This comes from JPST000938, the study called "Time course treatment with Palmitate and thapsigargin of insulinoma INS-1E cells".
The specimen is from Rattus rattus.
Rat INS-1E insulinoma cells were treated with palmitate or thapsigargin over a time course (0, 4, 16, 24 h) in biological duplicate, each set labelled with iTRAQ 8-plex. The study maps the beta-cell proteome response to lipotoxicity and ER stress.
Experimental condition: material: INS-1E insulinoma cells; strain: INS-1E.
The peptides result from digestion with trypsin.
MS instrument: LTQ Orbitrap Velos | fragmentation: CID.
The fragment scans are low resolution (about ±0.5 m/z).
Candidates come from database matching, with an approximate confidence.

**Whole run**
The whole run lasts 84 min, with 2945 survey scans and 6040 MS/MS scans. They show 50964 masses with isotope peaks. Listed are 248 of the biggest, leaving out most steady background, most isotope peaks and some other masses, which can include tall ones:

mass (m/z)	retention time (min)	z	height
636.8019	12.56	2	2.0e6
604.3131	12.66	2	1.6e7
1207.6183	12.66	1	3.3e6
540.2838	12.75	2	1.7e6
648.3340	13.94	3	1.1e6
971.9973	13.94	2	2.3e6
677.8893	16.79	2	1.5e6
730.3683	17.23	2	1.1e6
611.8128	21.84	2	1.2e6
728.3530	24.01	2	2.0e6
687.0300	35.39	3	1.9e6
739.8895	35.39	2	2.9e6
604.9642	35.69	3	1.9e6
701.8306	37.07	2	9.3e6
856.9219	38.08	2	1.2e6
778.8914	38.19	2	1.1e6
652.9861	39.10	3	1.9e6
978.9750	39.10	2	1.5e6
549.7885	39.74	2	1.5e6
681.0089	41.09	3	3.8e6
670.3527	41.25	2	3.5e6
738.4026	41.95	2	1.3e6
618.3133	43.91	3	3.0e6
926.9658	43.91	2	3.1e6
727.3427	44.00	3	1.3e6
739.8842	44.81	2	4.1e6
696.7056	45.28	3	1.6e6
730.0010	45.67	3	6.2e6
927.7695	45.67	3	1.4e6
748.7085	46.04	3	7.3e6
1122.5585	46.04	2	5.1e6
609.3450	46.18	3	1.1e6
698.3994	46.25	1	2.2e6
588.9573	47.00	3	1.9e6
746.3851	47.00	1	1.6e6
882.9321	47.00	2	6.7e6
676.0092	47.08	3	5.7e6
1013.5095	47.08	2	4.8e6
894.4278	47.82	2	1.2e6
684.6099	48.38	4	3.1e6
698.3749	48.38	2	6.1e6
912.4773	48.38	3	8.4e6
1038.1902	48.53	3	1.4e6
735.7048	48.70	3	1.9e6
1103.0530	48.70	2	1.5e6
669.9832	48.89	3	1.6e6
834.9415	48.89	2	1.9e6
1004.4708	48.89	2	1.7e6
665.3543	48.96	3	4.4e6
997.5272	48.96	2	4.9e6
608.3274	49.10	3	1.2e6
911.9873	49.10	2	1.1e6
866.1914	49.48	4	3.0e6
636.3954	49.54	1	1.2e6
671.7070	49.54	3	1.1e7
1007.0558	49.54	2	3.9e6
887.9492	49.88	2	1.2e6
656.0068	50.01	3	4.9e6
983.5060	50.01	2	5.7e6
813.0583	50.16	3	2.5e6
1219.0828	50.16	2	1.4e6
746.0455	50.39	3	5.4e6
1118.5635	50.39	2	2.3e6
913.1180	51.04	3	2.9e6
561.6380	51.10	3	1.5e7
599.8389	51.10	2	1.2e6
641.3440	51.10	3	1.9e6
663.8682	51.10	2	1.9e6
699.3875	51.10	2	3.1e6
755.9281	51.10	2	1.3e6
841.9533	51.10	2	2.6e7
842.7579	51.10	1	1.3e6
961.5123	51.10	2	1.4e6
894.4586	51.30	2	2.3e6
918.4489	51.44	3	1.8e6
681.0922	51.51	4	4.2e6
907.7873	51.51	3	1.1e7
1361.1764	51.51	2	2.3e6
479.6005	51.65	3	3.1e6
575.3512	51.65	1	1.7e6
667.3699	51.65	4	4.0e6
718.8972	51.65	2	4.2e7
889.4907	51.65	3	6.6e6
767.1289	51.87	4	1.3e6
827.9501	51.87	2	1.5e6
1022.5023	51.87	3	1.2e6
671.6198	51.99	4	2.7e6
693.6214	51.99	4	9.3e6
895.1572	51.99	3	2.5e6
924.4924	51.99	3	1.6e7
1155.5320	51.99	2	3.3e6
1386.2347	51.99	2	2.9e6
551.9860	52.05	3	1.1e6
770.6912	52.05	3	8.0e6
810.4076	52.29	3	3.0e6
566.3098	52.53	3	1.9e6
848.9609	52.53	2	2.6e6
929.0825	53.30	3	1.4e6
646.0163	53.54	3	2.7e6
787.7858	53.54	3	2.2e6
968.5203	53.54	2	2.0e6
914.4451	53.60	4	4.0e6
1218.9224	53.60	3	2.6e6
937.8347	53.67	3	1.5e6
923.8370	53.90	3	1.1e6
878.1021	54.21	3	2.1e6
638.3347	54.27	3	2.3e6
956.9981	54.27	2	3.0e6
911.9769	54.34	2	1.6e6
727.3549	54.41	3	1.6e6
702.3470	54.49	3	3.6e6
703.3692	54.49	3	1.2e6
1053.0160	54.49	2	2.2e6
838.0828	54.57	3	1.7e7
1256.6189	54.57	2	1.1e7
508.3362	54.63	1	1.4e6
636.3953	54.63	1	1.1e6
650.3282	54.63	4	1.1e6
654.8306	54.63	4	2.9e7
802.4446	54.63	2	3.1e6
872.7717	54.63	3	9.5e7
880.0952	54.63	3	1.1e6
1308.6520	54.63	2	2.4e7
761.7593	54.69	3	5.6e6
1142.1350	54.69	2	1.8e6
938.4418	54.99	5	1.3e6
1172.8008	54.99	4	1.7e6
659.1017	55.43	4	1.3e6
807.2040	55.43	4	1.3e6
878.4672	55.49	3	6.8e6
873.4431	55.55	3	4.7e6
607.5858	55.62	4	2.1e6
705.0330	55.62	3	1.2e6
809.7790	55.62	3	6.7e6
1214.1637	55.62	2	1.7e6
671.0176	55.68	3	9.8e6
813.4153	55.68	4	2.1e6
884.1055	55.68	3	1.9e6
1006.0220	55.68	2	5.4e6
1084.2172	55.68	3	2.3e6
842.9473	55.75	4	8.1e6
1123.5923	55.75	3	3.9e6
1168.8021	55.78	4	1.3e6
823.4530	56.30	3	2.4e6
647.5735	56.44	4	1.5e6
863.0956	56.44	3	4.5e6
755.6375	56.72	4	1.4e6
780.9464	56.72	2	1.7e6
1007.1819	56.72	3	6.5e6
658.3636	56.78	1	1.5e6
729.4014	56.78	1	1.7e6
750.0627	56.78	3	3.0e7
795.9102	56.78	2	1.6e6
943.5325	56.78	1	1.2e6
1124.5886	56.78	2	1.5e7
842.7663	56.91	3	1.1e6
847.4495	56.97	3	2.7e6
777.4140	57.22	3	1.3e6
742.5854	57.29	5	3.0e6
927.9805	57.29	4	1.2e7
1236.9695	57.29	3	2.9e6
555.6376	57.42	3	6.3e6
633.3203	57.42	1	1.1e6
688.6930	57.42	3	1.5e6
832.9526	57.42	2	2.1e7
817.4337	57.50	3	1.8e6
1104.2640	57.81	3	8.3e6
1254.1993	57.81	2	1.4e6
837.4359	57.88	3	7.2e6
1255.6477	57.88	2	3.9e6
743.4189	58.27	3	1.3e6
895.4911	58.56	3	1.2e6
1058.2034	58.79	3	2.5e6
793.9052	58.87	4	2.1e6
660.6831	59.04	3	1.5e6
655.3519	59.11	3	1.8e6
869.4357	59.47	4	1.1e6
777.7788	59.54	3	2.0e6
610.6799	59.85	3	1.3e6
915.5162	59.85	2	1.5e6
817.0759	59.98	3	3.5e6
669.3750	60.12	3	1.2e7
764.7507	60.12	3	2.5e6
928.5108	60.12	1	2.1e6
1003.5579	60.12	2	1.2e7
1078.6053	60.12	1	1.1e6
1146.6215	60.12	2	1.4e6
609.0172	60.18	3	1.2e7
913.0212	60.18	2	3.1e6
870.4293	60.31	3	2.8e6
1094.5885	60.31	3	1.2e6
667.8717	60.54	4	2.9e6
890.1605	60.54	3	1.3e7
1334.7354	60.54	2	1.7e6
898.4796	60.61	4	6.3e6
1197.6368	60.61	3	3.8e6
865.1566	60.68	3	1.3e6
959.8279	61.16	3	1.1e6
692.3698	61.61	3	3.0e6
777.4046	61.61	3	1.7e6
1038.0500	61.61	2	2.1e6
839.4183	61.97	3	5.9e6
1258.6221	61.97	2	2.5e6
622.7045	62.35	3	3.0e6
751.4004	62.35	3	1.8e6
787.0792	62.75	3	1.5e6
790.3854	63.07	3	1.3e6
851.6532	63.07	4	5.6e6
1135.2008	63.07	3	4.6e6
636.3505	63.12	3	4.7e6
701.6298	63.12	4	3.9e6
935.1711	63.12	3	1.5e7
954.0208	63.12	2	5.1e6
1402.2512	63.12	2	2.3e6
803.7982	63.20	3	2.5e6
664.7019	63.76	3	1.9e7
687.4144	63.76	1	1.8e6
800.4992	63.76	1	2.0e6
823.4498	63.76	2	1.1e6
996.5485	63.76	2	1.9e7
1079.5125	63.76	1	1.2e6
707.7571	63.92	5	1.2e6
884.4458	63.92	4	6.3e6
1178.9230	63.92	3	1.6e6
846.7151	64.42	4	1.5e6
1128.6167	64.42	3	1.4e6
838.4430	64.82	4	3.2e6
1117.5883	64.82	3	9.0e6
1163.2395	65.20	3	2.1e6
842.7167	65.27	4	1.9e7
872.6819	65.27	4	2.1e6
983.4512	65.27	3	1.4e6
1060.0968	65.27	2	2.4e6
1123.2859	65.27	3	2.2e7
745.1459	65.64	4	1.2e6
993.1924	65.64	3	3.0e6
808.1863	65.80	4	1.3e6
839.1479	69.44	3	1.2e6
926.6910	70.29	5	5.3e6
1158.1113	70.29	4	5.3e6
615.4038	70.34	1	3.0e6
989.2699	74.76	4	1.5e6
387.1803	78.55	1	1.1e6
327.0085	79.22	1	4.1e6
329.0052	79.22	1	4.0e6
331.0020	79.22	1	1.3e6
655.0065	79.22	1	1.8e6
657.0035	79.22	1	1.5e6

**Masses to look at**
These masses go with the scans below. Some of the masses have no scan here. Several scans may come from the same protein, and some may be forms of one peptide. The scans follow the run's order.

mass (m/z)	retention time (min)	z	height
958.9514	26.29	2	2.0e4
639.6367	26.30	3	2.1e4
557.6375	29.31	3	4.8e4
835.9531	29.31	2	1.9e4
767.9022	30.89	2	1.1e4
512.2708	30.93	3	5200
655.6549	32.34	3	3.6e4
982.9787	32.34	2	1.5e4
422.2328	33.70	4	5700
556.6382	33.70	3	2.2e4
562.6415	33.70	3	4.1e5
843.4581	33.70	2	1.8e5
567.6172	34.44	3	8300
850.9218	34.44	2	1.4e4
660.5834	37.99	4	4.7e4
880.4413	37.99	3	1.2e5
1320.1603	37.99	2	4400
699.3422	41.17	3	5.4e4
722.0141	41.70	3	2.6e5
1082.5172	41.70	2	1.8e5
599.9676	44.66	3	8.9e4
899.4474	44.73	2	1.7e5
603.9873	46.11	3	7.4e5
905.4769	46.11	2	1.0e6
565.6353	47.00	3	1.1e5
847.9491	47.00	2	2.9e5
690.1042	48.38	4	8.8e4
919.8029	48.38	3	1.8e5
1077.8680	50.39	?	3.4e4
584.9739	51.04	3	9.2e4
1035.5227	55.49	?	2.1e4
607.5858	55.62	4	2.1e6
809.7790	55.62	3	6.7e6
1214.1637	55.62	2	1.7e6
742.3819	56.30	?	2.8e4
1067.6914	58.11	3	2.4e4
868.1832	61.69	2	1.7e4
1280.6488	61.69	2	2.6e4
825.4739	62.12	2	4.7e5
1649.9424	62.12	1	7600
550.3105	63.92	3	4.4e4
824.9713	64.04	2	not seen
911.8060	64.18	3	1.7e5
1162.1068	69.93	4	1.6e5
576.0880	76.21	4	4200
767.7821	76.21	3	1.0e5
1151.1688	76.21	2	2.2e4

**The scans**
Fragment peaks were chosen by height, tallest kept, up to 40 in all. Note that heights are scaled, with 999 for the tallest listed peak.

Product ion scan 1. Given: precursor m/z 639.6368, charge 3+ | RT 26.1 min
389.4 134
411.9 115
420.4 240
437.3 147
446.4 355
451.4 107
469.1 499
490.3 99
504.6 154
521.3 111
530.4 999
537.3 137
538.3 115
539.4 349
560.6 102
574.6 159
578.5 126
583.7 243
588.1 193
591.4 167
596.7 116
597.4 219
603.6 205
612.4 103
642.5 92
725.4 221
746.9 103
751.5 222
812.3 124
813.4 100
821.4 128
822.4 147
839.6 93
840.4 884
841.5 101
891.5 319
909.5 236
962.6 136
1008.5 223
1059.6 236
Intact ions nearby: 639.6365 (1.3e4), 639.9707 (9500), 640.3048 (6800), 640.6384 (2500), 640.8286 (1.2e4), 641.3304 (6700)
Suggested sequence: [iTRAQ8plex]-DGTM[Oxidation]DPAGTC[Carbamidomethyl]TTLTR
How sure: 99%
Identified fragments:
ion	m/z
y3	389.4
y4	490.3
y5	591.4
y6	751.5
y8	909.5
y10++	539.4
b1	420.4
b3	578.5
b4	725.4
b5	840.4
b7	1008.5
b13++	821.4
y8-H2O++	446.4
y10-H2O	1059.6
y10-H2O++	530.4
b5-H2O	822.4
b5 M+1	841.5

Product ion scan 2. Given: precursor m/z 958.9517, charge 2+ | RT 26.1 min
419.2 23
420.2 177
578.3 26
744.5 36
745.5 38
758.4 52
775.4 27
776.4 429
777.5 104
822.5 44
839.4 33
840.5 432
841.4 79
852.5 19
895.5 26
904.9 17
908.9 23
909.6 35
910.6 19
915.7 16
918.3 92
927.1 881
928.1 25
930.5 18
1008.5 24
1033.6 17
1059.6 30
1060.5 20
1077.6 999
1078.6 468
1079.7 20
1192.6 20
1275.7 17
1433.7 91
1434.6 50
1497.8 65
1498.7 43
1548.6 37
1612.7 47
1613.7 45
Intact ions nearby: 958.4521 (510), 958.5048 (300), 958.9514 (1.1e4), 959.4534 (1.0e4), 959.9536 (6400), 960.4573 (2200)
The same neutral mass as scan 1, in a different charge state and at about the same time. Shared peaks include scan 1's b1, b3, b5 and b7.
Suggested sequence: [iTRAQ8plex]-DGTM[Oxidation]DPAGTC[Carbamidomethyl]TTLTR
How sure: 90%
Identified fragments:
ion	m/z
y10	1077.6
y14	1497.8
b1	420.2
b3	578.3
b5	840.5
b7	1008.5
y10-H2O	1059.6
b5-H2O	822.5
b5 M+1	841.4
y10 M+1	1078.6
y14 M+1	1498.7

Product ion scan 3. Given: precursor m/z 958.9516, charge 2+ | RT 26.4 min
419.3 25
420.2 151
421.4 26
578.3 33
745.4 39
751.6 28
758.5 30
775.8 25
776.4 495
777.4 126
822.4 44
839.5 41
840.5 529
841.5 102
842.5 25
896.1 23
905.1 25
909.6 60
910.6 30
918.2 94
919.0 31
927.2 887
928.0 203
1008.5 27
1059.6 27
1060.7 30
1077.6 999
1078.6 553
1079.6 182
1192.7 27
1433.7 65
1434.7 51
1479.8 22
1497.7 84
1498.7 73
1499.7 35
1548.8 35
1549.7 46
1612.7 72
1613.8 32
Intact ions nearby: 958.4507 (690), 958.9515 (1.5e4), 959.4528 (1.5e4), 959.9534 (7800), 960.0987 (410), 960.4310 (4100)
The same neutral mass as scan 1, at another charge and at about the same time. Recurring here: that scan's b1, b3, b5 and b7.
Suggested sequence: [iTRAQ8plex]-DGTM[Oxidation]DPAGTC[Carbamidomethyl]TTLTR
How sure: 90%
Identified fragments:
ion	m/z
y10	1077.6
y11	1192.7
y14	1497.7
b1	420.2
b3	578.3
b5	840.5
b7	1008.5
y10-H2O	1059.6
y10-NH3	1060.7
b5-H2O	822.4
b1 M+1	421.4
b5 M+1	841.5
y10 M+1	1078.6
y14 M+1	1498.7

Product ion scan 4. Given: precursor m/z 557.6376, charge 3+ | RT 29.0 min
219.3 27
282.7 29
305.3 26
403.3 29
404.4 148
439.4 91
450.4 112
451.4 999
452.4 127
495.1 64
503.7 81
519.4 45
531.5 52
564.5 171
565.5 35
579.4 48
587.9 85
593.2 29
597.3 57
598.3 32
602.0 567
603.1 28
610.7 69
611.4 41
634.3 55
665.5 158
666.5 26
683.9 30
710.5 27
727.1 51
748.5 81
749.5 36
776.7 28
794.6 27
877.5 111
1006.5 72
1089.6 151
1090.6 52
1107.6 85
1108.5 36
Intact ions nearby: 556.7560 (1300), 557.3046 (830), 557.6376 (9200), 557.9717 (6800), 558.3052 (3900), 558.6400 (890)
Suggested sequence: [iTRAQ8plex]-VDDNEETIK[iTRAQ8plex]
How sure: 99%
Identified fragments:
ion	m/z
y1	451.4
y2	564.5
y3	665.5
y4	794.6
b1	404.4
b4	748.5
b5	877.5
b5++	439.4
b6	1006.5
b6++	503.7
b7	1107.6
b7-H2O	1089.6
b8-H2O++	602.0
y1 M+1	452.4
y2 M+1	565.5
y3 M+1	666.5
b4 M+1	749.5
b7 M+1	1108.5

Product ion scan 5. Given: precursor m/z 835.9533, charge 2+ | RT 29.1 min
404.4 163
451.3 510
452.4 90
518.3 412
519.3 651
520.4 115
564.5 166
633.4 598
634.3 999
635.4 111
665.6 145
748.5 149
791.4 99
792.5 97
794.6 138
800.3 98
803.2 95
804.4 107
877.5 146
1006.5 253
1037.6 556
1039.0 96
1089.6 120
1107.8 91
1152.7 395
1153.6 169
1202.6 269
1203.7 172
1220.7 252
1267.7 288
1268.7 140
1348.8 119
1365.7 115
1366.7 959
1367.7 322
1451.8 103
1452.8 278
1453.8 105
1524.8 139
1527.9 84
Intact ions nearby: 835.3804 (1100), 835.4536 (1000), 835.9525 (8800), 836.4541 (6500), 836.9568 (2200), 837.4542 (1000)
The same neutral mass as scan 4, in a different charge state and at about the same time. Shared peaks include scan 4's b1, b4, b5, b6, y1, y2, y3 and y4.
Suggested sequence: [iTRAQ8plex]-VDDNEETIK[iTRAQ8plex]
How sure: 99%
Identified fragments:
ion	m/z
y1	451.3
y2	564.5
y3	665.6
y4	794.6
y6	1037.6
y7	1152.7
y8	1267.7
b1	404.4
b2	519.3
b4	748.5
b5	877.5
b6	1006.5
b8	1220.7
b7-H2O	1089.6
b3 or y8++	634.3
y1 M+1	452.4
b2 M+1	520.4
y7 M+1	1153.6
y8 M+1	1268.7

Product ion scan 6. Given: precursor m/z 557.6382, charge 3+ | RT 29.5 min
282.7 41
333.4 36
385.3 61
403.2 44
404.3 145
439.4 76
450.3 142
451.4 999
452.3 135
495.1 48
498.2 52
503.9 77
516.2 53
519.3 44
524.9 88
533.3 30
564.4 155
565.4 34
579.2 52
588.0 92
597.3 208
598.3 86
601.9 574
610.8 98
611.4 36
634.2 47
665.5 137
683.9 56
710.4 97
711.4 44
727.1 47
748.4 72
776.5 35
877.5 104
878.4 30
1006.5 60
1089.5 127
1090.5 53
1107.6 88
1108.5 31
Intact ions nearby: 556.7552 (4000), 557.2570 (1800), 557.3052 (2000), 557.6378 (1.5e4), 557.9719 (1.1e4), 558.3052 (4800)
The same neutral mass as scan 5, in a different charge state and at about the same time. Shared peaks include that scan's b1, b4, b5, b6, y1, y2 and y3.
Suggested sequence: [iTRAQ8plex]-VDDNEETIK[iTRAQ8plex]
How sure: 99%
Identified fragments:
ion	m/z
y1	451.4
y2	564.4
y2++	282.7
y3	665.5
y3++	333.4
b1	404.3
b4	748.4
b5	877.5
b5++	439.4
b6	1006.5
b6++	503.9
b7	1107.6
b8++	610.8
y4-H2O	776.5
b7-H2O	1089.5
b8-H2O++	601.9
y1 M+1	452.3
y2 M+1	565.4
b5 M+1	878.4
b7 M+1	1108.5

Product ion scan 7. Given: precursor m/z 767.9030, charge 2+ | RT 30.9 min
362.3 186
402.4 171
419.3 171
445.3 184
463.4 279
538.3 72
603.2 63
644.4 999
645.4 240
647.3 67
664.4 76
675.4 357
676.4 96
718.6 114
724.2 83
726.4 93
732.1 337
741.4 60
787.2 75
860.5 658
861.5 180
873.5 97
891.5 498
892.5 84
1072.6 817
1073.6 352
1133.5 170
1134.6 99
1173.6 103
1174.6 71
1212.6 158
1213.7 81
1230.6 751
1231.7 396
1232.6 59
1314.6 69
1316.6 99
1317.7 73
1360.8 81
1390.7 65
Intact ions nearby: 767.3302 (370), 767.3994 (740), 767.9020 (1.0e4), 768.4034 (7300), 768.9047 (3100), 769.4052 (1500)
Suggested sequence: [iTRAQ8plex]-GTPDTDLEVQR
How sure: 99%
Identified fragments:
ion	m/z
y3	402.4
y5	644.4
y7	860.5
y9	1072.6
y10	1173.6
b1	362.3
b2	463.4
b4	675.4
b6	891.5
b8	1133.5
b9	1232.6
b10	1360.8
y6-H2O	741.4
b2-H2O	445.3
b6-H2O	873.5
y5 M+1	645.4
b4 M+1	676.4
y7 M+1	861.5
b6 M+1	892.5
y9 M+1	1073.6
b8 M+1	1134.6
y10 M+1	1174.6

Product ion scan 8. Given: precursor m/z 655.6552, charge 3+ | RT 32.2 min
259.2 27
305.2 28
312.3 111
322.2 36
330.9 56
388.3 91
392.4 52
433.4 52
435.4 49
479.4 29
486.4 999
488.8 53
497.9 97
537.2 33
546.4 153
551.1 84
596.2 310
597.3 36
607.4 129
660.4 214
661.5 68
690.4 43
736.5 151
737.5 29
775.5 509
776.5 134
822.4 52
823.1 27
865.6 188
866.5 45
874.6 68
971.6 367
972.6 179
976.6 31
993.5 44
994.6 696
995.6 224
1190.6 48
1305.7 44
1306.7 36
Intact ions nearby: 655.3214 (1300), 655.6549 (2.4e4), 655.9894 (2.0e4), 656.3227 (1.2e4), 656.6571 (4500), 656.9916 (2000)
Suggested sequence: [iTRAQ8plex]-SSQEEEPVDPQLM[Oxidation]R
How sure: 99%
Identified fragments:
ion	m/z
y2	322.2
y3	435.4
y5	660.4
y5++	330.9
y6	775.5
y6++	388.3
y7	874.6
y8	971.6
y8++	486.4
y9++	551.1
b1	392.4
b2	479.4
b3	607.4
b4	736.5
b5	865.6
b6	994.6
b6++	497.9
b8	1190.6
b8++	596.2
b9	1305.7
y2-NH3	305.2
b6-H2O	976.6
b7++ or y4-NH3	546.4
y5 M+1	661.5
b4 M+1	737.5
y6 M+1	776.5
b5 M+1	866.5
y8 M+1	972.6
b6 M+1	995.6
b9 M+1	1306.7

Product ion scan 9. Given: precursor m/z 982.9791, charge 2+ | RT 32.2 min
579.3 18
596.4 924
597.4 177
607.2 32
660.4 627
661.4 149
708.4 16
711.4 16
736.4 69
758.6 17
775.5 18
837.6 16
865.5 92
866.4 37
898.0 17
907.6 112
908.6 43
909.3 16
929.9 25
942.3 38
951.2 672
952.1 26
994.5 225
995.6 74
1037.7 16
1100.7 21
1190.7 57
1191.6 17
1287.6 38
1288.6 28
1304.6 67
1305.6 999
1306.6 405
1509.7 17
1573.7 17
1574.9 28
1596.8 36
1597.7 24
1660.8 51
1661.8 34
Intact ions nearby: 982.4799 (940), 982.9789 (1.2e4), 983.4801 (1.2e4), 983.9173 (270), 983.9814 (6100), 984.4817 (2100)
Same neutral mass as scan 8, at another charge and at about the same time. The peaks in common include scan 8's b3, b4, b5, b6, b8, b9 and y5.
Suggested sequence: [iTRAQ8plex]-SSQEEEPVDPQLM[Oxidation]R
How sure: 99%
Identified fragments:
ion	m/z
y5	660.4
y9	1100.7
b3	607.2
b4	736.4
b5	865.5
b6	994.5
b8	1190.7
b9	1305.6
b9-H2O	1287.6
a3	579.3
y5 M+1	661.4
b5 M+1	866.4
b6 M+1	995.6
b8 M+1	1191.6
b9 M+1	1306.6

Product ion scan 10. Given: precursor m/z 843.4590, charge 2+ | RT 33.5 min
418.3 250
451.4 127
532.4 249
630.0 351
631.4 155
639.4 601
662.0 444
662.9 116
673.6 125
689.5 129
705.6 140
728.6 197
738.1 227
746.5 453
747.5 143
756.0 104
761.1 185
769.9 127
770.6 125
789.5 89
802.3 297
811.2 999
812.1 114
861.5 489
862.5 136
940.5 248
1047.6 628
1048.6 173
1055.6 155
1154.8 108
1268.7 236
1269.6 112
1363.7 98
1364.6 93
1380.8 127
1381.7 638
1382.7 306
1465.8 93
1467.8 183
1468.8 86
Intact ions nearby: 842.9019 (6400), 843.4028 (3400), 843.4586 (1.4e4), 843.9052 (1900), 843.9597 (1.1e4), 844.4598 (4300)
Suggested sequence: [iTRAQ8plex]-LNVDDADSTK[iTRAQ8plex]
How sure: 99%
Identified fragments:
ion	m/z
y1	451.4
y3	639.4
y6	940.5
y7	1055.6
y9	1268.7
b1	418.3
b2	532.4
b3	631.4
b4	746.5
b5	861.5
b7	1047.6
b4-H2O	728.6
b4 M+1	747.5
b5 M+1	862.5
b7 M+1	1048.6
y9 M+1	1269.6

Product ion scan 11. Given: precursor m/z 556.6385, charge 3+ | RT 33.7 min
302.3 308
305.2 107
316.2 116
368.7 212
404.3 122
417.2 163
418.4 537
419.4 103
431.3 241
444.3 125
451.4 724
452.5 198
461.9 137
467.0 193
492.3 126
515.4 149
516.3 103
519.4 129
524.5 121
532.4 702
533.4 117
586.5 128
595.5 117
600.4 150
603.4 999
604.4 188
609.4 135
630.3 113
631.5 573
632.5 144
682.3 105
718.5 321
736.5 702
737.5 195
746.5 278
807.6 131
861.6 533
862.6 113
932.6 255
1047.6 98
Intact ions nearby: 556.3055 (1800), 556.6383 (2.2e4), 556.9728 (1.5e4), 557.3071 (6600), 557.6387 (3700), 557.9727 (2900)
Compared with scan 10, this peptide measures about 18.01 Da lighter. The peaks in common include scan 10's b1, b2, b3, b4, b5, b7 and y1.
Suggested sequence: [iTRAQ8plex]-LNVDDADST[Dehydrated]K[iTRAQ8plex]
How sure: 75%
Also possible: [iTRAQ8plex]-LNVDDADS[Dehydrated]TK[iTRAQ8plex] 15%
These differ only in where the modification sits.
Identified fragments (top candidate):
ion	m/z
y1	451.4
y4	736.5
y5	807.6
y5++	404.3
y6++	461.9
y7++	519.4
b1	418.4
b2	532.4
b3	631.5
b4	746.5
b5	861.6
b5++	431.3
b6	932.6
b6++	467.0
b7	1047.6
b7++	524.5
b9++	609.4
b9-H2O++	600.4
a3	603.4
b2-NH3 or b7-H2O++	515.4
y4-H2O or a4	718.5
b1 M+1	419.4
y1 M+1	452.5
b2 M+1	533.4
b3 M+1	632.5
y4 M+1	737.5
b5 M+1	862.6

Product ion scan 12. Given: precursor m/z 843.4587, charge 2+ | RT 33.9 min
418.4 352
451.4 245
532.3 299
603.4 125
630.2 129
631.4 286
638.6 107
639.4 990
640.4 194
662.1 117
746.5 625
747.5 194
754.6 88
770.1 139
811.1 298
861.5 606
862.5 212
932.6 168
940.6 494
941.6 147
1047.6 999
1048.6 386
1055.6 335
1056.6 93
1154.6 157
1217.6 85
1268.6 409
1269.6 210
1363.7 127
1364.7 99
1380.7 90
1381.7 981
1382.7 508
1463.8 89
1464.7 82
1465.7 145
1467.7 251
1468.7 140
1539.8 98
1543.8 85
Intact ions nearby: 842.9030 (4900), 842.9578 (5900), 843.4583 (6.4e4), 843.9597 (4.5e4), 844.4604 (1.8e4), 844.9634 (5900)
Same precursor as scan 10 and at about the same time. Recurring here: scan 10's b4, b5, b7, y1, y3, y6, y7 and y9.
Suggested sequence: [iTRAQ8plex]-LNVDDADSTK[iTRAQ8plex]
How sure: 99%
Identified fragments:
ion	m/z
y1	451.4
y3	639.4
y4	754.6
y6	940.6
y7	1055.6
y8	1154.6
y9	1268.6
b1	418.4
b2	532.3
b3	631.4
b4	746.5
b5	861.5
b6	932.6
b7	1047.6
b9-H2O	1217.6
a3	603.4
y3 M+1	640.4
b4 M+1	747.5
b5 M+1	862.5
y6 M+1	941.6
b7 M+1	1048.6
y7 M+1	1056.6
y9 M+1	1269.6

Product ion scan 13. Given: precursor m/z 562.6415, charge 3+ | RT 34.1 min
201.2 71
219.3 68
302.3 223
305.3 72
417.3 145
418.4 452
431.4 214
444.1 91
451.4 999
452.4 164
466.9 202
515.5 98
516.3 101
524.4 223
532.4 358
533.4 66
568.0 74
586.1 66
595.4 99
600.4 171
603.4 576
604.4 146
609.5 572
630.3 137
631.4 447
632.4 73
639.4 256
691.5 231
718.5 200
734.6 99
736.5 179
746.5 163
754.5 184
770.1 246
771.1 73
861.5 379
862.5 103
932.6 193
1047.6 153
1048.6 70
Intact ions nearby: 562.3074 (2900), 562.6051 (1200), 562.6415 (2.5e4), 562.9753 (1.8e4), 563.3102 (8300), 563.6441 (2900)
The same neutral mass as scan 12, at another charge and at about the same time. Recurring here: scan 12's b3, b4, b5, b6, b7, y1, y3 and y4.
Suggested sequence: [iTRAQ8plex]-LNVDDADSTK[iTRAQ8plex]
How sure: 99%
Identified fragments:
ion	m/z
y1	451.4
y3	639.4
y4	754.5
b1	418.4
b2	532.4
b3	631.4
b4	746.5
b5	861.5
b5++	431.4
b6	932.6
b6++	466.9
b7	1047.6
b7++	524.4
b8++	568.0
y4-H2O	736.5
b9-H2O++	609.5
a3	603.4
a4	718.5
b7-H2O++ or b2-NH3	515.5
y1 M+1	452.4
b2 M+1	533.4
b3 M+1	632.4
b5 M+1	862.5
b7 M+1	1048.6

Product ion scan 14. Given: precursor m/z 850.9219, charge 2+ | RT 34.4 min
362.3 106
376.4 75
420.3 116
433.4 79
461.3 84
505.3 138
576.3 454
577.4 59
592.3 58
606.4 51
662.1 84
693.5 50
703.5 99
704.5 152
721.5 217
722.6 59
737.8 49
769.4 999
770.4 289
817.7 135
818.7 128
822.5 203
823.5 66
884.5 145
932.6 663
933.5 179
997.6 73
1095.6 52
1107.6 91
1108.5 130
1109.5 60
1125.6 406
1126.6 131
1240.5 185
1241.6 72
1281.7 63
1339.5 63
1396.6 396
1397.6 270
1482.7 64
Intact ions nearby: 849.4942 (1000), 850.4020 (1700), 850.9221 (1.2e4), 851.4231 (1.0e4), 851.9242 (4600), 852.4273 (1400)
Suggested sequence: [iTRAQ8plex]-GVDQIDYGESSAR
How sure: 99%
Identified fragments:
ion	m/z
y4	420.3
y6	606.4
y7	769.4
y8	884.5
y9	997.6
y10	1125.6
y11	1240.5
y12	1339.5
b1	362.3
b2	461.3
b3	576.3
b4	704.5
b5	817.7
b6	932.6
b7	1095.6
b9	1281.7
y7-H2O++	376.4
y10-H2O	1107.6
y10-NH3	1108.5
a2	433.4
b3 M+1	577.4
y7 M+1	770.4
b6 M+1	933.5
y10-NH3 M+1	1109.5
y10 M+1	1126.6
y11 M+1	1241.6

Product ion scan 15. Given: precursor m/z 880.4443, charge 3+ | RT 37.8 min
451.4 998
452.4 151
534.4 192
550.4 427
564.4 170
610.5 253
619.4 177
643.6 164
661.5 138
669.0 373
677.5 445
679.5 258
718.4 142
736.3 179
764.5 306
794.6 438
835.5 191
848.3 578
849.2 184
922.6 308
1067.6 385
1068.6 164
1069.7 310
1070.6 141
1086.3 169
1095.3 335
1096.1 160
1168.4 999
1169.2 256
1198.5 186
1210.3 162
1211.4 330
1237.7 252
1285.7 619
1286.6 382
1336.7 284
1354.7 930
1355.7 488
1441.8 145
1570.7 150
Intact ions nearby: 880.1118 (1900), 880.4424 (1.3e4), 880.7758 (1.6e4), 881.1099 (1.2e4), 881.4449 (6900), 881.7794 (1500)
Suggested sequence: [iTRAQ8plex]-SATLSSTDSTVSEM[Oxidation]QDEVK[iTRAQ8plex]
How sure: 99%
Identified fragments:
ion	m/z
y1	451.4
y2	550.4
y3	679.5
y4	794.6
y5	922.6
y6	1069.7
y8	1285.7
y8++	643.6
b3	564.4
b4	677.5
b5	764.5
b8	1067.6
b8++	534.4
b11	1354.7
b12	1441.8
b13	1570.7
b18++	1095.3
y3-H2O	661.5
y12-H2O++	835.5
b10-H2O	1237.7
b10-H2O++	619.4
b11-H2O	1336.7
b11-H2O++	669.0
b18-H2O++	1086.3
y1 M+1	452.4
b8 M+1	1068.6
y6 M+1	1070.6
y8 M+1	1286.6
b11 M+1	1355.7

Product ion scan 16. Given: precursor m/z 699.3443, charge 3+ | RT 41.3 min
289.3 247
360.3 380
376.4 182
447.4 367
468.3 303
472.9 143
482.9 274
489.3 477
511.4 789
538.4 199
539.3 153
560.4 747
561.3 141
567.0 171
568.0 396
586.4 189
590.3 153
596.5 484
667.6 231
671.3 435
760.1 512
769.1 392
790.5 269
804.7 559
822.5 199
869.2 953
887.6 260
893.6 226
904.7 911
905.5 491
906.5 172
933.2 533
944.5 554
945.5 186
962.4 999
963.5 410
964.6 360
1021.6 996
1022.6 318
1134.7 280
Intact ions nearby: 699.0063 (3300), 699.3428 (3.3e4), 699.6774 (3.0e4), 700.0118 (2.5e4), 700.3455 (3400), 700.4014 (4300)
Suggested sequence: [iTRAQ8plex]-YAGPEAAGLGDTEAEAGGR
How sure: 99%
Identified fragments:
ion	m/z
y3	289.3
y4	360.3
y5	489.3
y6	560.4
y8	790.5
y10	962.4
y11++	538.4
y12++	567.0
b1	468.3
b5	822.5
b6	893.6
b7++	482.9
b8	1021.6
b9	1134.7
b9++	568.0
b10++	596.5
b13++	769.1
b14++	804.7
b15++	869.2
b16++	904.7
b17++	933.2
y10-H2O++	472.9
b13-H2O++	760.1
a2	511.4
y6 M+1	561.3
y10 M+1	963.5
b8 M+1	1022.6

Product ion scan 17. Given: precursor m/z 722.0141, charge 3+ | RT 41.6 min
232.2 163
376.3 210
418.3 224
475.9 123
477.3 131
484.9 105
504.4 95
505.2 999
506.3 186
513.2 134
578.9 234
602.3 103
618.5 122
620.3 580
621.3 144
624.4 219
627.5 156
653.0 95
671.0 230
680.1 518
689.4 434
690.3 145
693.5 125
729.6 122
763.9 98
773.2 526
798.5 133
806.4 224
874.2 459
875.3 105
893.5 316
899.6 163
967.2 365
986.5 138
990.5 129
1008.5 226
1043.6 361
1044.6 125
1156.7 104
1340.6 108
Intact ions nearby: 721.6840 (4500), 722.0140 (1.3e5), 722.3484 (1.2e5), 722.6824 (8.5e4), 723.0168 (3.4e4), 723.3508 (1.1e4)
Suggested sequence: [iTRAQ8plex]-ATFSSTSGLDSVSDSGEGR
How sure: 99%
Identified fragments:
ion	m/z
y2	232.2
y4	418.3
y5	505.2
y6	620.3
y8	806.4
y10	1008.5
b1	376.3
b2	477.3
b3	624.4
b5	798.5
b6	899.6
b7	986.5
b8	1043.6
b9	1156.7
b9++	578.9
b11++	680.1
b12++	729.6
b13++	773.2
b15++	874.2
b17++	967.2
y6-H2O	602.3
y7-H2O	689.4
y10-H2O	990.5
b4-H2O	693.5
b10-H2O++	627.5
b11-H2O++	671.0
b13-H2O++	763.9
y9 or b16-H2O++	893.5
y5 M+1	506.3
y6 M+1	621.3
b8 M+1	1044.6

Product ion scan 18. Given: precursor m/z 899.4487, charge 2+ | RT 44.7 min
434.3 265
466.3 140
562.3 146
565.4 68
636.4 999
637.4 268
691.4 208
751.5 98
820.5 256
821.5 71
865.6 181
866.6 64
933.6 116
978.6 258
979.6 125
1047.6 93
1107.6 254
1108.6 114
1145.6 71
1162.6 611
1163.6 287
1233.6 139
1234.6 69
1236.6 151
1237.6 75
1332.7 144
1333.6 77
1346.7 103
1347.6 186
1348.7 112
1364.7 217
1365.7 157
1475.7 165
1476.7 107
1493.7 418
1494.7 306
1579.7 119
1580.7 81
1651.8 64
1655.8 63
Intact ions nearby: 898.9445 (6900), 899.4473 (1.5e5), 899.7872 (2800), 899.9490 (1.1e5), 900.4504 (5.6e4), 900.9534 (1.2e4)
Suggested sequence: [iTRAQ8plex]-EQEELNDAVGFSR
How sure: 99%
Identified fragments:
ion	m/z
y4	466.3
y5	565.4
y6	636.4
y7	751.5
y8	865.6
y9	978.6
y10	1107.6
y11	1236.6
y12	1364.7
b1	434.3
b2	562.3
b3	691.4
b4	820.5
b5	933.6
b6	1047.6
b7	1162.6
b8	1233.6
b9	1332.7
y12-H2O	1346.7
y12-NH3	1347.6
b7-NH3	1145.6
y6 M+1	637.4
b4 M+1	821.5
y8 M+1	866.6
y9 M+1	979.6
y10 M+1	1108.6
b7 M+1	1163.6
b8 M+1	1234.6
y11 M+1	1237.6
b9 M+1	1333.6
y12-NH3 M+1	1348.7
y12 M+1	1365.7

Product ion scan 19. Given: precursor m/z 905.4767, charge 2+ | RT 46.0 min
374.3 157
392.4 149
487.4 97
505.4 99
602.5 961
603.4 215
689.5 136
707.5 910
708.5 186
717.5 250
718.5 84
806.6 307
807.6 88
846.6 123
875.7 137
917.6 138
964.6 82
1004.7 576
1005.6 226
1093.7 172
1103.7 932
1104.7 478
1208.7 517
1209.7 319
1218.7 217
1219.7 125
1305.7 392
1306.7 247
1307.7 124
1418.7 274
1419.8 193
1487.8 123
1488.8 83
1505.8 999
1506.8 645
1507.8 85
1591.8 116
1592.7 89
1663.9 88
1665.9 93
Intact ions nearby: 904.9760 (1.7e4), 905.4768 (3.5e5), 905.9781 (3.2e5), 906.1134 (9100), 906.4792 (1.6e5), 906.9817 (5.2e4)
Suggested sequence: [iTRAQ8plex]-SLSDVSAEDVQSLR
How sure: 99%
Identified fragments:
ion	m/z
y5	602.5
y6	717.5
y7	846.6
y8	917.6
y9	1004.7
y10	1103.7
y11	1218.7
y12	1305.7
y13	1418.7
b1	392.4
b2	505.4
b4	707.5
b5	806.6
b7	964.6
b8	1093.7
b9	1208.7
b2-H2O	487.4
b4-H2O	689.5
b6-H2O	875.7
y5 M+1	603.4
b4 M+1	708.5
y6 M+1	718.5
b5 M+1	807.6
y9 M+1	1005.6
y10 M+1	1104.7
b9 M+1	1209.7
y11 M+1	1219.7
y12 M+1	1306.7
y13 M+1	1419.8

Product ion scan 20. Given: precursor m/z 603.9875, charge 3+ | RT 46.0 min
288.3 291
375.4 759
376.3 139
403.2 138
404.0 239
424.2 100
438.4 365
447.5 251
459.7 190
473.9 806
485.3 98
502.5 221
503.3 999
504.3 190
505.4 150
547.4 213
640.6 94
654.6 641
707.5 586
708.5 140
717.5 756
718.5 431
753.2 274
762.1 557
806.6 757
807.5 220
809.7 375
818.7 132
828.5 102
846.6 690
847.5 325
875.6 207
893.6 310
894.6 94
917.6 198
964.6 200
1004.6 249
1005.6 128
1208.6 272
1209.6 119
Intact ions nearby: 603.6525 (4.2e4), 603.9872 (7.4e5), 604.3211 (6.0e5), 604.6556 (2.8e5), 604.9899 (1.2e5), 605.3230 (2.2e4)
Same neutral mass as scan 19, in a different charge state and at about the same time. Shared peaks include scan 19's b4, b5, b7, b9, y6, y7, y8 and y9.
Suggested sequence: [iTRAQ8plex]-SLSDVSAEDVQSLR
How sure: 99%
Identified fragments:
ion	m/z
y2	288.3
y3	375.4
y4	503.3
y6	717.5
y7	846.6
y7++	424.2
y8	917.6
y8++	459.7
y9	1004.6
b4	707.5
b5	806.6
b5++	404.0
b6	893.6
b6++	447.5
b7	964.6
b8++	547.4
b9	1208.6
b10++	654.6
b12++	762.1
b13++	818.7
y4-H2O	485.3
y7-H2O	828.5
b6-H2O	875.6
b7-H2O++	473.9
b12-H2O++	753.2
b13-H2O++	809.7
y3 M+1	376.3
y4 M+1	504.3
b4 M+1	708.5
b5 M+1	807.5
y7 M+1	847.5
b6 M+1	894.6
y9 M+1	1005.6
b9 M+1	1209.6

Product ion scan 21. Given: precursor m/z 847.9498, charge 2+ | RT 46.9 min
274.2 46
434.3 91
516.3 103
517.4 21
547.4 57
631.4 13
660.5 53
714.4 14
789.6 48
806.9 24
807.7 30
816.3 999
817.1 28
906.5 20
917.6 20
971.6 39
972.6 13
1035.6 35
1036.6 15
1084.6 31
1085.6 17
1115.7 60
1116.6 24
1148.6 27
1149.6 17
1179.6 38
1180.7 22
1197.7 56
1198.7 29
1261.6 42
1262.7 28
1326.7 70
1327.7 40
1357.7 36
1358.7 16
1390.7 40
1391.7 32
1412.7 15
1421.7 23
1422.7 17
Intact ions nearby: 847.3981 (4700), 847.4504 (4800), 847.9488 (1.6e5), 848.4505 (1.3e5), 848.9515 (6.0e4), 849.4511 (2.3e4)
Suggested sequence: [iTRAQ8plex]-ELLEQM[Oxidation]DLEVR
How sure: 99%
Identified fragments:
ion	m/z
y2	274.2
y4	516.3
y5	631.4
y7	906.5
y8	1035.6
y9	1148.6
y10	1261.6
b1	434.3
b2	547.4
b3	660.5
b4	789.6
b5	917.6
b7	1179.6
b9	1421.7
y4 M+1	517.4
y9 M+1	1149.6
b7 M+1	1180.7
y10 M+1	1262.7
b9 M+1	1422.7

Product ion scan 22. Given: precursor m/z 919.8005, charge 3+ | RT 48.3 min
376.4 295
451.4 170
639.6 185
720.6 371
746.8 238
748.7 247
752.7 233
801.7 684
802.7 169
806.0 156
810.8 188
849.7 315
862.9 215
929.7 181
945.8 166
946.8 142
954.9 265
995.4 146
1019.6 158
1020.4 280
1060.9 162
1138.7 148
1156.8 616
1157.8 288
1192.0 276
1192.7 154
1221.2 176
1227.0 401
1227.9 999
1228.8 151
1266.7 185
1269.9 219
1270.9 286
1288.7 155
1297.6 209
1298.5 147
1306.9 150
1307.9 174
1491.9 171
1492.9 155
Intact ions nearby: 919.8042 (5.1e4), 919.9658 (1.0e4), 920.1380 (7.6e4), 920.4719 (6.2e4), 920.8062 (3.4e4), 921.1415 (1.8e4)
Suggested sequence: [iTRAQ8plex]-AASADSTTEGAPTDGFTVLSTK[iTRAQ8plex] with a sodium ion in place of a proton (+21.982 Da); the site is not settled
How sure: 40%
Identified fragments:
ion	m/z
y1	451.4
y3	639.6
y4	752.7
y8	1156.8
y11	1491.9
y11++	746.8
y13++	810.8
y17++	1019.6
y21++	1192.0
b1	376.4
b5	720.6
b9	1138.7
b11	1266.7
b14++	801.7
y8 M+1	1157.8
y11 M+1	1492.9

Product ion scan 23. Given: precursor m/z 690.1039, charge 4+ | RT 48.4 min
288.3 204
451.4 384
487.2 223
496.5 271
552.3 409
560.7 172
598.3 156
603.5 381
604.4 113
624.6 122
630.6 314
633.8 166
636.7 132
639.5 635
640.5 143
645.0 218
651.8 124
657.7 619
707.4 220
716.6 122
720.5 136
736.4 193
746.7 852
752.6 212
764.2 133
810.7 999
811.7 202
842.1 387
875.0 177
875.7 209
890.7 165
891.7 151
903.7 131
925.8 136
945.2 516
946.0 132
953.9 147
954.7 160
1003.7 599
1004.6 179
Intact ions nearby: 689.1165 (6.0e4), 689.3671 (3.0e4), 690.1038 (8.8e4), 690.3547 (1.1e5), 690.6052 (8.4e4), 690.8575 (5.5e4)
Suggested sequence: [iTRAQ8plex]-AASADSTTEGAPTDGFTVLSTK[iTRAQ8plex] with a sodium ion in place of a proton (+21.982 Da); the site is not settled
How sure: 40%
Identified fragments:
ion	m/z
y1	451.4
y2	552.3
y3	639.5
y4	752.6
y11++	746.7
y13++	810.7
y14++	875.0
y15++	925.8
b5	720.5
b11++	633.8
b16++	903.7
b18++	1003.7
b17-H2O++	945.2
y3 M+1	640.5

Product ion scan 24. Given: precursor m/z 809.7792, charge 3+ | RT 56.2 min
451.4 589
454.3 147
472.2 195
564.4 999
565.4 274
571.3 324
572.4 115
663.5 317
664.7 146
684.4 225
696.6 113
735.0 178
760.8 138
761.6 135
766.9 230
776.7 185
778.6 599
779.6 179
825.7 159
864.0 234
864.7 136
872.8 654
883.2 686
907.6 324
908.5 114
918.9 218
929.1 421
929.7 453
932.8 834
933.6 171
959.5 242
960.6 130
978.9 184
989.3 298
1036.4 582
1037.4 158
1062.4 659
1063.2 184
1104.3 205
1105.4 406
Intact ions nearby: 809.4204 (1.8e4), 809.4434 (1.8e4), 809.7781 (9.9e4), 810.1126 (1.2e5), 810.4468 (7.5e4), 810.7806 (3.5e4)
Suggested sequence: [Acetyl]-SGGLDVLQM[Oxidation]K[iTRAQ8plex]EEDVLK[iTRAQ8plex]
How sure: 99%
Identified fragments:
ion	m/z
y1	451.4
y2	564.4
y3	663.5
y4	778.6
y5	907.6
y7++	735.0
y9++	872.8
y10++	929.1
y11++	978.9
y15+++	766.9
b5	472.2
b6	571.3
b7	684.4
b9	959.5
b10++	696.6
b12++	825.7
b13++	883.2
b14++	932.8
b15++	989.3
b5-H2O	454.3
b11++ or y15-H2O+++	760.8
y12++ or y6	1036.4
y2 M+1	565.4
b6 M+1	572.4
y3 M+1	664.7
y4 M+1	779.6
y5 M+1	908.5
b9 M+1	960.6

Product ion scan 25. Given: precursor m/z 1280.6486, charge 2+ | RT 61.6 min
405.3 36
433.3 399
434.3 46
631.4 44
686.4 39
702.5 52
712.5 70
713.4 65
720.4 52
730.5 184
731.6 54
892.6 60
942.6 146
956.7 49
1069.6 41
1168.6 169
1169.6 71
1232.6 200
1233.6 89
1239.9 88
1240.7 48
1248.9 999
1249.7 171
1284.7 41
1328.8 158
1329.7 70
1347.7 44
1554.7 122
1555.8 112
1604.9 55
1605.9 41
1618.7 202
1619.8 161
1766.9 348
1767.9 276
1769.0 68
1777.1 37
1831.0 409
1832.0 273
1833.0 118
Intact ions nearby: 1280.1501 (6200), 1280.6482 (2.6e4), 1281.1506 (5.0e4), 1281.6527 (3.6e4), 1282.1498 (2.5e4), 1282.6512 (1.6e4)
Suggested sequence: [iTRAQ8plex]-QPTVPDSLADYITAAYVEM[Oxidation]R
How sure: 99%
Identified fragments:
ion	m/z
y9	1069.6
y10	1232.6
y11	1347.7
y14	1618.7
y16	1831.0
b1	433.3
b3	631.4
b4	730.5
b6	942.6
b10	1328.8
b12	1604.9
b14	1777.1
b4-H2O	712.5
a1	405.3
a4	702.5
b4 M+1	731.6
y10 M+1	1233.6
b12 M+1	1605.9
y14 M+1	1619.8
y16 M+1	1832.0

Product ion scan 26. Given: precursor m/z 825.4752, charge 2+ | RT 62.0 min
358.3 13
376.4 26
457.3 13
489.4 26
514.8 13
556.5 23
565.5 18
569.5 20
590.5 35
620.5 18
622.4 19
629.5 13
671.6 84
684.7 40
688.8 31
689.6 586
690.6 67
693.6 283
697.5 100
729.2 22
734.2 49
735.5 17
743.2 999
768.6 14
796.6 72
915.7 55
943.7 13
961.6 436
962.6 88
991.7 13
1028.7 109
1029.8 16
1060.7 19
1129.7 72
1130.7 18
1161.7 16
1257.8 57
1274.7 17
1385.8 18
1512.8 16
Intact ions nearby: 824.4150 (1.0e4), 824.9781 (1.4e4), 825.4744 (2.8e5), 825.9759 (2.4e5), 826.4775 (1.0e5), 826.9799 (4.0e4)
Suggested sequence: [iTRAQ8plex]-ALTVPELTQQVF
How sure: 99%
Identified fragments:
ion	m/z
y8	961.6
b1	376.4
b2	489.4
b3	590.5
b4	689.6
b6	915.7
b7	1028.7
b8	1129.7
b10	1385.8
b4-H2O	671.6
b5-H2O	768.6
b4 M+1	690.6
y8 M+1	962.6
b7 M+1	1029.8
b8 M+1	1130.7

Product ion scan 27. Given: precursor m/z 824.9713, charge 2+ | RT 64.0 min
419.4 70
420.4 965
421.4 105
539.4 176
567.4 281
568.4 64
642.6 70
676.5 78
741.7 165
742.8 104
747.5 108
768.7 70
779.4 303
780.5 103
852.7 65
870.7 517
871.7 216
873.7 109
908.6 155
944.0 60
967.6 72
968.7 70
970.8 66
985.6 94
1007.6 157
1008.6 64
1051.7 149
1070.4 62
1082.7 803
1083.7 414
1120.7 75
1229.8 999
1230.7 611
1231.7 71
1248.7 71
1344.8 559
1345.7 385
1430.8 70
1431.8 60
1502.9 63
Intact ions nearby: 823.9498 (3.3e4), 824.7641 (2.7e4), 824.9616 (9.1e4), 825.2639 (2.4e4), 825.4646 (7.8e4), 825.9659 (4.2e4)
Suggested sequence: [iTRAQ8plex]-DFPDEVLQLIR
How sure: 90%
Identified fragments:
ion	m/z
y5	642.6
y6	741.7
y7	870.7
y8	985.6
y9	1082.7
y10	1229.8
b1	420.4
b2	567.4
b4	779.4
b5	908.6
b6	1007.6
b7	1120.7
b8	1248.7
y7-H2O	852.7
y8-H2O	967.6
b9-NH3	1344.8
a2	539.4
b1 M+1	421.4
b2 M+1	568.4
b4 M+1	780.5
y7 M+1	871.7
b6 M+1	1008.6
y9 M+1	1083.7
y10 M+1	1230.7
b9-NH3 M+1	1345.7

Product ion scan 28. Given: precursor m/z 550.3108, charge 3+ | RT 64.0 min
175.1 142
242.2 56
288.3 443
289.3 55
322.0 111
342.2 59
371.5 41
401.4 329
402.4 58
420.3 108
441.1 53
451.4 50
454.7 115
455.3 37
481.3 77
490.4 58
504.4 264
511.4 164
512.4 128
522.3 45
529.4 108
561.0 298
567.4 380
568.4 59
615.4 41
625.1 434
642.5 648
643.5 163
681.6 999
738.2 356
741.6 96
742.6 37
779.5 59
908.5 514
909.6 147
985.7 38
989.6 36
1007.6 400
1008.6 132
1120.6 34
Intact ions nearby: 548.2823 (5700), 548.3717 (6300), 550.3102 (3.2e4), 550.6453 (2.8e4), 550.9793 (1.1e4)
The same neutral mass as scan 27, in a different charge state and at about the same time. Recurring here: that scan's b2, b4, b5, b6, b7, y5, y6 and y8.
Suggested sequence: [iTRAQ8plex]-DFPDEVLQLIR
How sure: 99%
Identified fragments:
ion	m/z
y1	175.1
y2	288.3
y3	401.4
y4	529.4
y5	642.5
y5++	322.0
y6	741.6
y6++	371.5
y8	985.7
y10++	615.4
b1	420.3
b2	567.4
b4	779.5
b5	908.5
b5++	454.7
b6	1007.6
b6++	504.4
b7	1120.6
b7++	561.0
b8++	625.1
b9++	681.6
b10++	738.2
y4-H2O	511.4
b6-H2O	989.6
y3 M+1	402.4
b2 M+1	568.4
y5 M+1	643.5
y6 M+1	742.6
b5 M+1	909.6
b6 M+1	1008.6

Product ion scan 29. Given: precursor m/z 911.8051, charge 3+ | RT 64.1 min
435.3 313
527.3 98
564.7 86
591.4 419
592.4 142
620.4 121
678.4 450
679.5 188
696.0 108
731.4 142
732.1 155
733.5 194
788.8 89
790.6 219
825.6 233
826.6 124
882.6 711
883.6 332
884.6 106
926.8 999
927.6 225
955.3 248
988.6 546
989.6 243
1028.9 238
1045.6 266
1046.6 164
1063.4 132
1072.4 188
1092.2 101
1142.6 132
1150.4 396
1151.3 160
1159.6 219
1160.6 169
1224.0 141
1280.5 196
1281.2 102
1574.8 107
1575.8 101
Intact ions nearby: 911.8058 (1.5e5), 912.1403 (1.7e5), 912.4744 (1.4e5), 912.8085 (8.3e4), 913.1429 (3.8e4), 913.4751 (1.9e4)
Suggested sequence: [iTRAQ8plex]-TVDIGVVSAEDALNYGFSGVM[Oxidation]LR
How sure: 99%
Identified fragments:
ion	m/z
y3	435.3
y5	591.4
y6	678.4
y7	825.6
y8	882.6
y9	1045.6
y10	1159.6
b3	620.4
b4	733.5
b5	790.6
b7	988.6
b11++	696.0
b12++	731.4
b13	1574.8
b15++	926.8
b16++	955.3
b17++	1028.9
b18++	1072.4
b20++	1150.4
b21++	1224.0
b22++	1280.5
y10-NH3	1142.6
b18-H2O++	1063.4
y6 M+1	679.5
y7 M+1	826.6
y8 M+1	883.6
b7 M+1	989.6
y9 M+1	1046.6
y10 M+1	1160.6
b13 M+1	1575.8

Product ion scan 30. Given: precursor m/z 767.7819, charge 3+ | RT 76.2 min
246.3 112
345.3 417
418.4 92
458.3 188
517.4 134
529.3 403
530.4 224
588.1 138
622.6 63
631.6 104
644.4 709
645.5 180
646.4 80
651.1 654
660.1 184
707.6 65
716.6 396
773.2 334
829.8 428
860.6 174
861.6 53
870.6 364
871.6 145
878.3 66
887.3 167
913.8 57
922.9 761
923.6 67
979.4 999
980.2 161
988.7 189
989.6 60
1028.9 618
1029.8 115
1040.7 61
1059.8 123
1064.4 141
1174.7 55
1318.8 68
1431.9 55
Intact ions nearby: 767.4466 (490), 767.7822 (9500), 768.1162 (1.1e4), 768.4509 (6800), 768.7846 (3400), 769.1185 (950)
Suggested sequence: [iTRAQ8plex]-LVETLQADSGLLLDALVAR
How sure: 99%
Identified fragments:
ion	m/z
y2	246.3
y3	345.3
y4	458.3
y5	529.3
y6	644.4
y8	870.6
y10	1040.7
b1	418.4
b2	517.4
b5	860.6
b6	988.7
b7	1059.8
b8	1174.7
b8++	588.1
b9++	631.6
b10	1318.8
b10++	660.1
b11	1431.9
b11++	716.6
b12++	773.2
b13++	829.8
b14++	887.3
b15++	922.9
b16++	979.4
b17++	1028.9
b18++	1064.4
b10-H2O++	651.1
b11-H2O++	707.6
b14-H2O++	878.3
b15-H2O++	913.8
y6 M+1	645.5
b5 M+1	861.6
y8 M+1	871.6
b6 M+1	989.6

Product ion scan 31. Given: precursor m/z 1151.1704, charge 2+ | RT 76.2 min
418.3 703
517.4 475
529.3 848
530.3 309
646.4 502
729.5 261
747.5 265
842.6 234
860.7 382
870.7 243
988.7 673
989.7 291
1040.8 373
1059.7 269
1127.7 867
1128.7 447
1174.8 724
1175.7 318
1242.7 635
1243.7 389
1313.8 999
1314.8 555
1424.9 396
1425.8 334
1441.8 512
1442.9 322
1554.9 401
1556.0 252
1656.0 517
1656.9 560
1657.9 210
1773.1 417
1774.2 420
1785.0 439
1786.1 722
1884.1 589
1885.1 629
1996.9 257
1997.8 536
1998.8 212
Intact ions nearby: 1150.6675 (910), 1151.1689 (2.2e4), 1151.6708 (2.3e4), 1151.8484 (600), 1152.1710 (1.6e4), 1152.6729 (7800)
Same neutral mass as scan 30, in a different charge state and at about the same time. Recurring here: scan 30's b2, b5, b6, b7, b8, y5, y8 and y10.
Suggested sequence: [iTRAQ8plex]-LVETLQADSGLLLDALVAR
How sure: 99%
Identified fragments:
ion	m/z
y5	529.3
y8	870.7
y10	1040.8
y11	1127.7
y12	1242.7
y13	1313.8
y14	1441.8
y15	1554.9
y16	1656.0
y17	1785.0
y18	1884.1
b1	418.3
b2	517.4
b3	646.4
b4	747.5
b5	860.7
b6	988.7
b7	1059.7
b8	1174.8
b14	1773.1
b4-H2O	729.5
b5-H2O	842.6
y5 M+1	530.3
b6 M+1	989.7
y11 M+1	1128.7
b8 M+1	1175.7
y12 M+1	1243.7
y13 M+1	1314.8
y14 M+1	1442.9
y15 M+1	1556.0
y16 M+1	1656.9
b14 M+1	1774.2
y18 M+1	1885.1

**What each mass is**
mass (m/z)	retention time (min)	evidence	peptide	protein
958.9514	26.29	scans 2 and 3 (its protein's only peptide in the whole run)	[iTRAQ8plex]-DGTM[Oxidation]DPAGTC[Carbamidomethyl]TTLTR	Sardh (rests on one peptide)
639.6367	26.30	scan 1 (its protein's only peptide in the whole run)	[iTRAQ8plex]-DGTM[Oxidation]DPAGTC[Carbamidomethyl]TTLTR	Sardh (rests on one peptide)
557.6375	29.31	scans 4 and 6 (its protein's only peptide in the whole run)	[iTRAQ8plex]-VDDNEETIK[iTRAQ8plex]	Ak1 (rests on one peptide)
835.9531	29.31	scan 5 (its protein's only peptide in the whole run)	[iTRAQ8plex]-VDDNEETIK[iTRAQ8plex]	Ak1 (rests on one peptide)
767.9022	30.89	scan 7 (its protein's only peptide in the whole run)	[iTRAQ8plex]-GTPDTDLEVQR	Atxn1l (rests on one peptide)
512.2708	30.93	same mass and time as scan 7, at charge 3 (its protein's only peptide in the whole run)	[iTRAQ8plex]-GTPDTDLEVQR	Atxn1l (rests on one peptide)
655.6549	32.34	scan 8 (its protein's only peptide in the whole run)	[iTRAQ8plex]-SSQEEEPVDPQLM[Oxidation]R	Pbx2 (rests on one peptide)
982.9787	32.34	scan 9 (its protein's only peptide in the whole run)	[iTRAQ8plex]-SSQEEEPVDPQLM[Oxidation]R	Pbx2 (rests on one peptide)
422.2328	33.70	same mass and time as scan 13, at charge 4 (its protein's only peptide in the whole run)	[iTRAQ8plex]-LNVDDADSTK[iTRAQ8plex]	Scg3 (rests on one peptide)
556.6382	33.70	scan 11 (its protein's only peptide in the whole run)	[iTRAQ8plex]-LNVDDADST[Dehydrated]K[iTRAQ8plex] (site uncertain)	Scg3 (rests on one peptide)
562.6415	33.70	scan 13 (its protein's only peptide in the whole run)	[iTRAQ8plex]-LNVDDADSTK[iTRAQ8plex]	Scg3 (rests on one peptide)
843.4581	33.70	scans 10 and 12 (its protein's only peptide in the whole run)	[iTRAQ8plex]-LNVDDADSTK[iTRAQ8plex]	Scg3 (rests on one peptide)
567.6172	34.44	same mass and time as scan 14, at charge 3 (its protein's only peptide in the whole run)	[iTRAQ8plex]-GVDQIDYGESSAR	Haspin (rests on one peptide)
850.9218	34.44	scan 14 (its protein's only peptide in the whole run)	[iTRAQ8plex]-GVDQIDYGESSAR	Haspin (rests on one peptide)
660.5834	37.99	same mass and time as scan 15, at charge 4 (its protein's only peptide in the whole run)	[iTRAQ8plex]-SATLSSTDSTVSEM[Oxidation]QDEVK[iTRAQ8plex]	Akap12 (rests on one peptide)
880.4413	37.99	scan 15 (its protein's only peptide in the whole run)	[iTRAQ8plex]-SATLSSTDSTVSEM[Oxidation]QDEVK[iTRAQ8plex]	Akap12 (rests on one peptide)
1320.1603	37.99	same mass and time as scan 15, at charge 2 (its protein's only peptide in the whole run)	[iTRAQ8plex]-SATLSSTDSTVSEM[Oxidation]QDEVK[iTRAQ8plex]	Akap12 (rests on one peptide)
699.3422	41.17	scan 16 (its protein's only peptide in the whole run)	[iTRAQ8plex]-YAGPEAAGLGDTEAEAGGR	Ddx51 (rests on one peptide)
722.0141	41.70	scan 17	[iTRAQ8plex]-ATFSSTSGLDSVSDSGEGR	Lmo7
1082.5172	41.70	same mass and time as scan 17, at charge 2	[iTRAQ8plex]-ATFSSTSGLDSVSDSGEGR	Lmo7
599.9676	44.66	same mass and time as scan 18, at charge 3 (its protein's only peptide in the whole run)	[iTRAQ8plex]-EQEELNDAVGFSR	Parn (rests on one peptide)
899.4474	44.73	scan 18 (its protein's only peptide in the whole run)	[iTRAQ8plex]-EQEELNDAVGFSR	Parn (rests on one peptide)
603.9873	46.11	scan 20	[iTRAQ8plex]-SLSDVSAEDVQSLR	Lmo7
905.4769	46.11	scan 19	[iTRAQ8plex]-SLSDVSAEDVQSLR	Lmo7
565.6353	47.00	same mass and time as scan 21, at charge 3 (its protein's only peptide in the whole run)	[iTRAQ8plex]-ELLEQM[Oxidation]DLEVR	Vti1a (rests on one peptide)
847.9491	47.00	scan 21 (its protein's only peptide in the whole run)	[iTRAQ8plex]-ELLEQM[Oxidation]DLEVR	Vti1a (rests on one peptide)
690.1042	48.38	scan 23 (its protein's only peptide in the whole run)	[iTRAQ8plex]-AASADSTTEGAPTDGFTVLSTK[iTRAQ8plex] + a sodium ion in place of a proton (+21.982 Da) (site open) (only a guess)	Macroh2a1, if the peptide is right (rests on one peptide)
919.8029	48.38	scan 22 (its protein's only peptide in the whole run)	[iTRAQ8plex]-AASADSTTEGAPTDGFTVLSTK[iTRAQ8plex], carrying a sodium ion in place of a proton (+21.982 Da) at an undetermined site (only a guess)	Macroh2a1, if the peptide is right (rests on one peptide)
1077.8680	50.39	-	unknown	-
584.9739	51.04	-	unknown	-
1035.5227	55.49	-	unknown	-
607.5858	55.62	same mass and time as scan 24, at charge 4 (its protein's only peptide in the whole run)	[Acetyl]-SGGLDVLQM[Oxidation]K[iTRAQ8plex]EEDVLK[iTRAQ8plex]	Rpsa (rests on one peptide)
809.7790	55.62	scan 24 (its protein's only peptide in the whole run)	[Acetyl]-SGGLDVLQM[Oxidation]K[iTRAQ8plex]EEDVLK[iTRAQ8plex]	Rpsa (rests on one peptide)
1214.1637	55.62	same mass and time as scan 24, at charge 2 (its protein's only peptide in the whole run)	[Acetyl]-SGGLDVLQM[Oxidation]K[iTRAQ8plex]EEDVLK[iTRAQ8plex]	Rpsa (rests on one peptide)
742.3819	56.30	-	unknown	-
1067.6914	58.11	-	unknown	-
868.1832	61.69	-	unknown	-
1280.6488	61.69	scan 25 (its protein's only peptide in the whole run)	[iTRAQ8plex]-QPTVPDSLADYITAAYVEM[Oxidation]R	Mcm7 (rests on one peptide)
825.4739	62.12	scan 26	[iTRAQ8plex]-ALTVPELTQQVF	Tubb5
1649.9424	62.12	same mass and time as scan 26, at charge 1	[iTRAQ8plex]-ALTVPELTQQVF	Tubb5
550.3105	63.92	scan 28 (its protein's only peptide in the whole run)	[iTRAQ8plex]-DFPDEVLQLIR	Cdk5rap1 (rests on one peptide)
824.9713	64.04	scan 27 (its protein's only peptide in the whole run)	[iTRAQ8plex]-DFPDEVLQLIR	Cdk5rap1 (rests on one peptide)
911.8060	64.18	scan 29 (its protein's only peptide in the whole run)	[iTRAQ8plex]-TVDIGVVSAEDALNYGFSGVM[Oxidation]LR	Ndufs2 (rests on one peptide)
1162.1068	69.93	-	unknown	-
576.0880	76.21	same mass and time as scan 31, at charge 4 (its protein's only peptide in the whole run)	[iTRAQ8plex]-LVETLQADSGLLLDALVAR	Nol3 (rests on one peptide)
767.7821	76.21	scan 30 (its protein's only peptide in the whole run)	[iTRAQ8plex]-LVETLQADSGLLLDALVAR	Nol3 (rests on one peptide)
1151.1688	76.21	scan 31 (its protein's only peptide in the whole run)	[iTRAQ8plex]-LVETLQADSGLLLDALVAR	Nol3 (rests on one peptide)

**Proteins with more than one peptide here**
- Scans 17, 19 and 20: 2 peptides of LIM domain 7 (Lmo7, A0ABK0LP56, Rattus norvegicus). These scans cover residues 652-665 and 1033-1051 of its 1729 residues.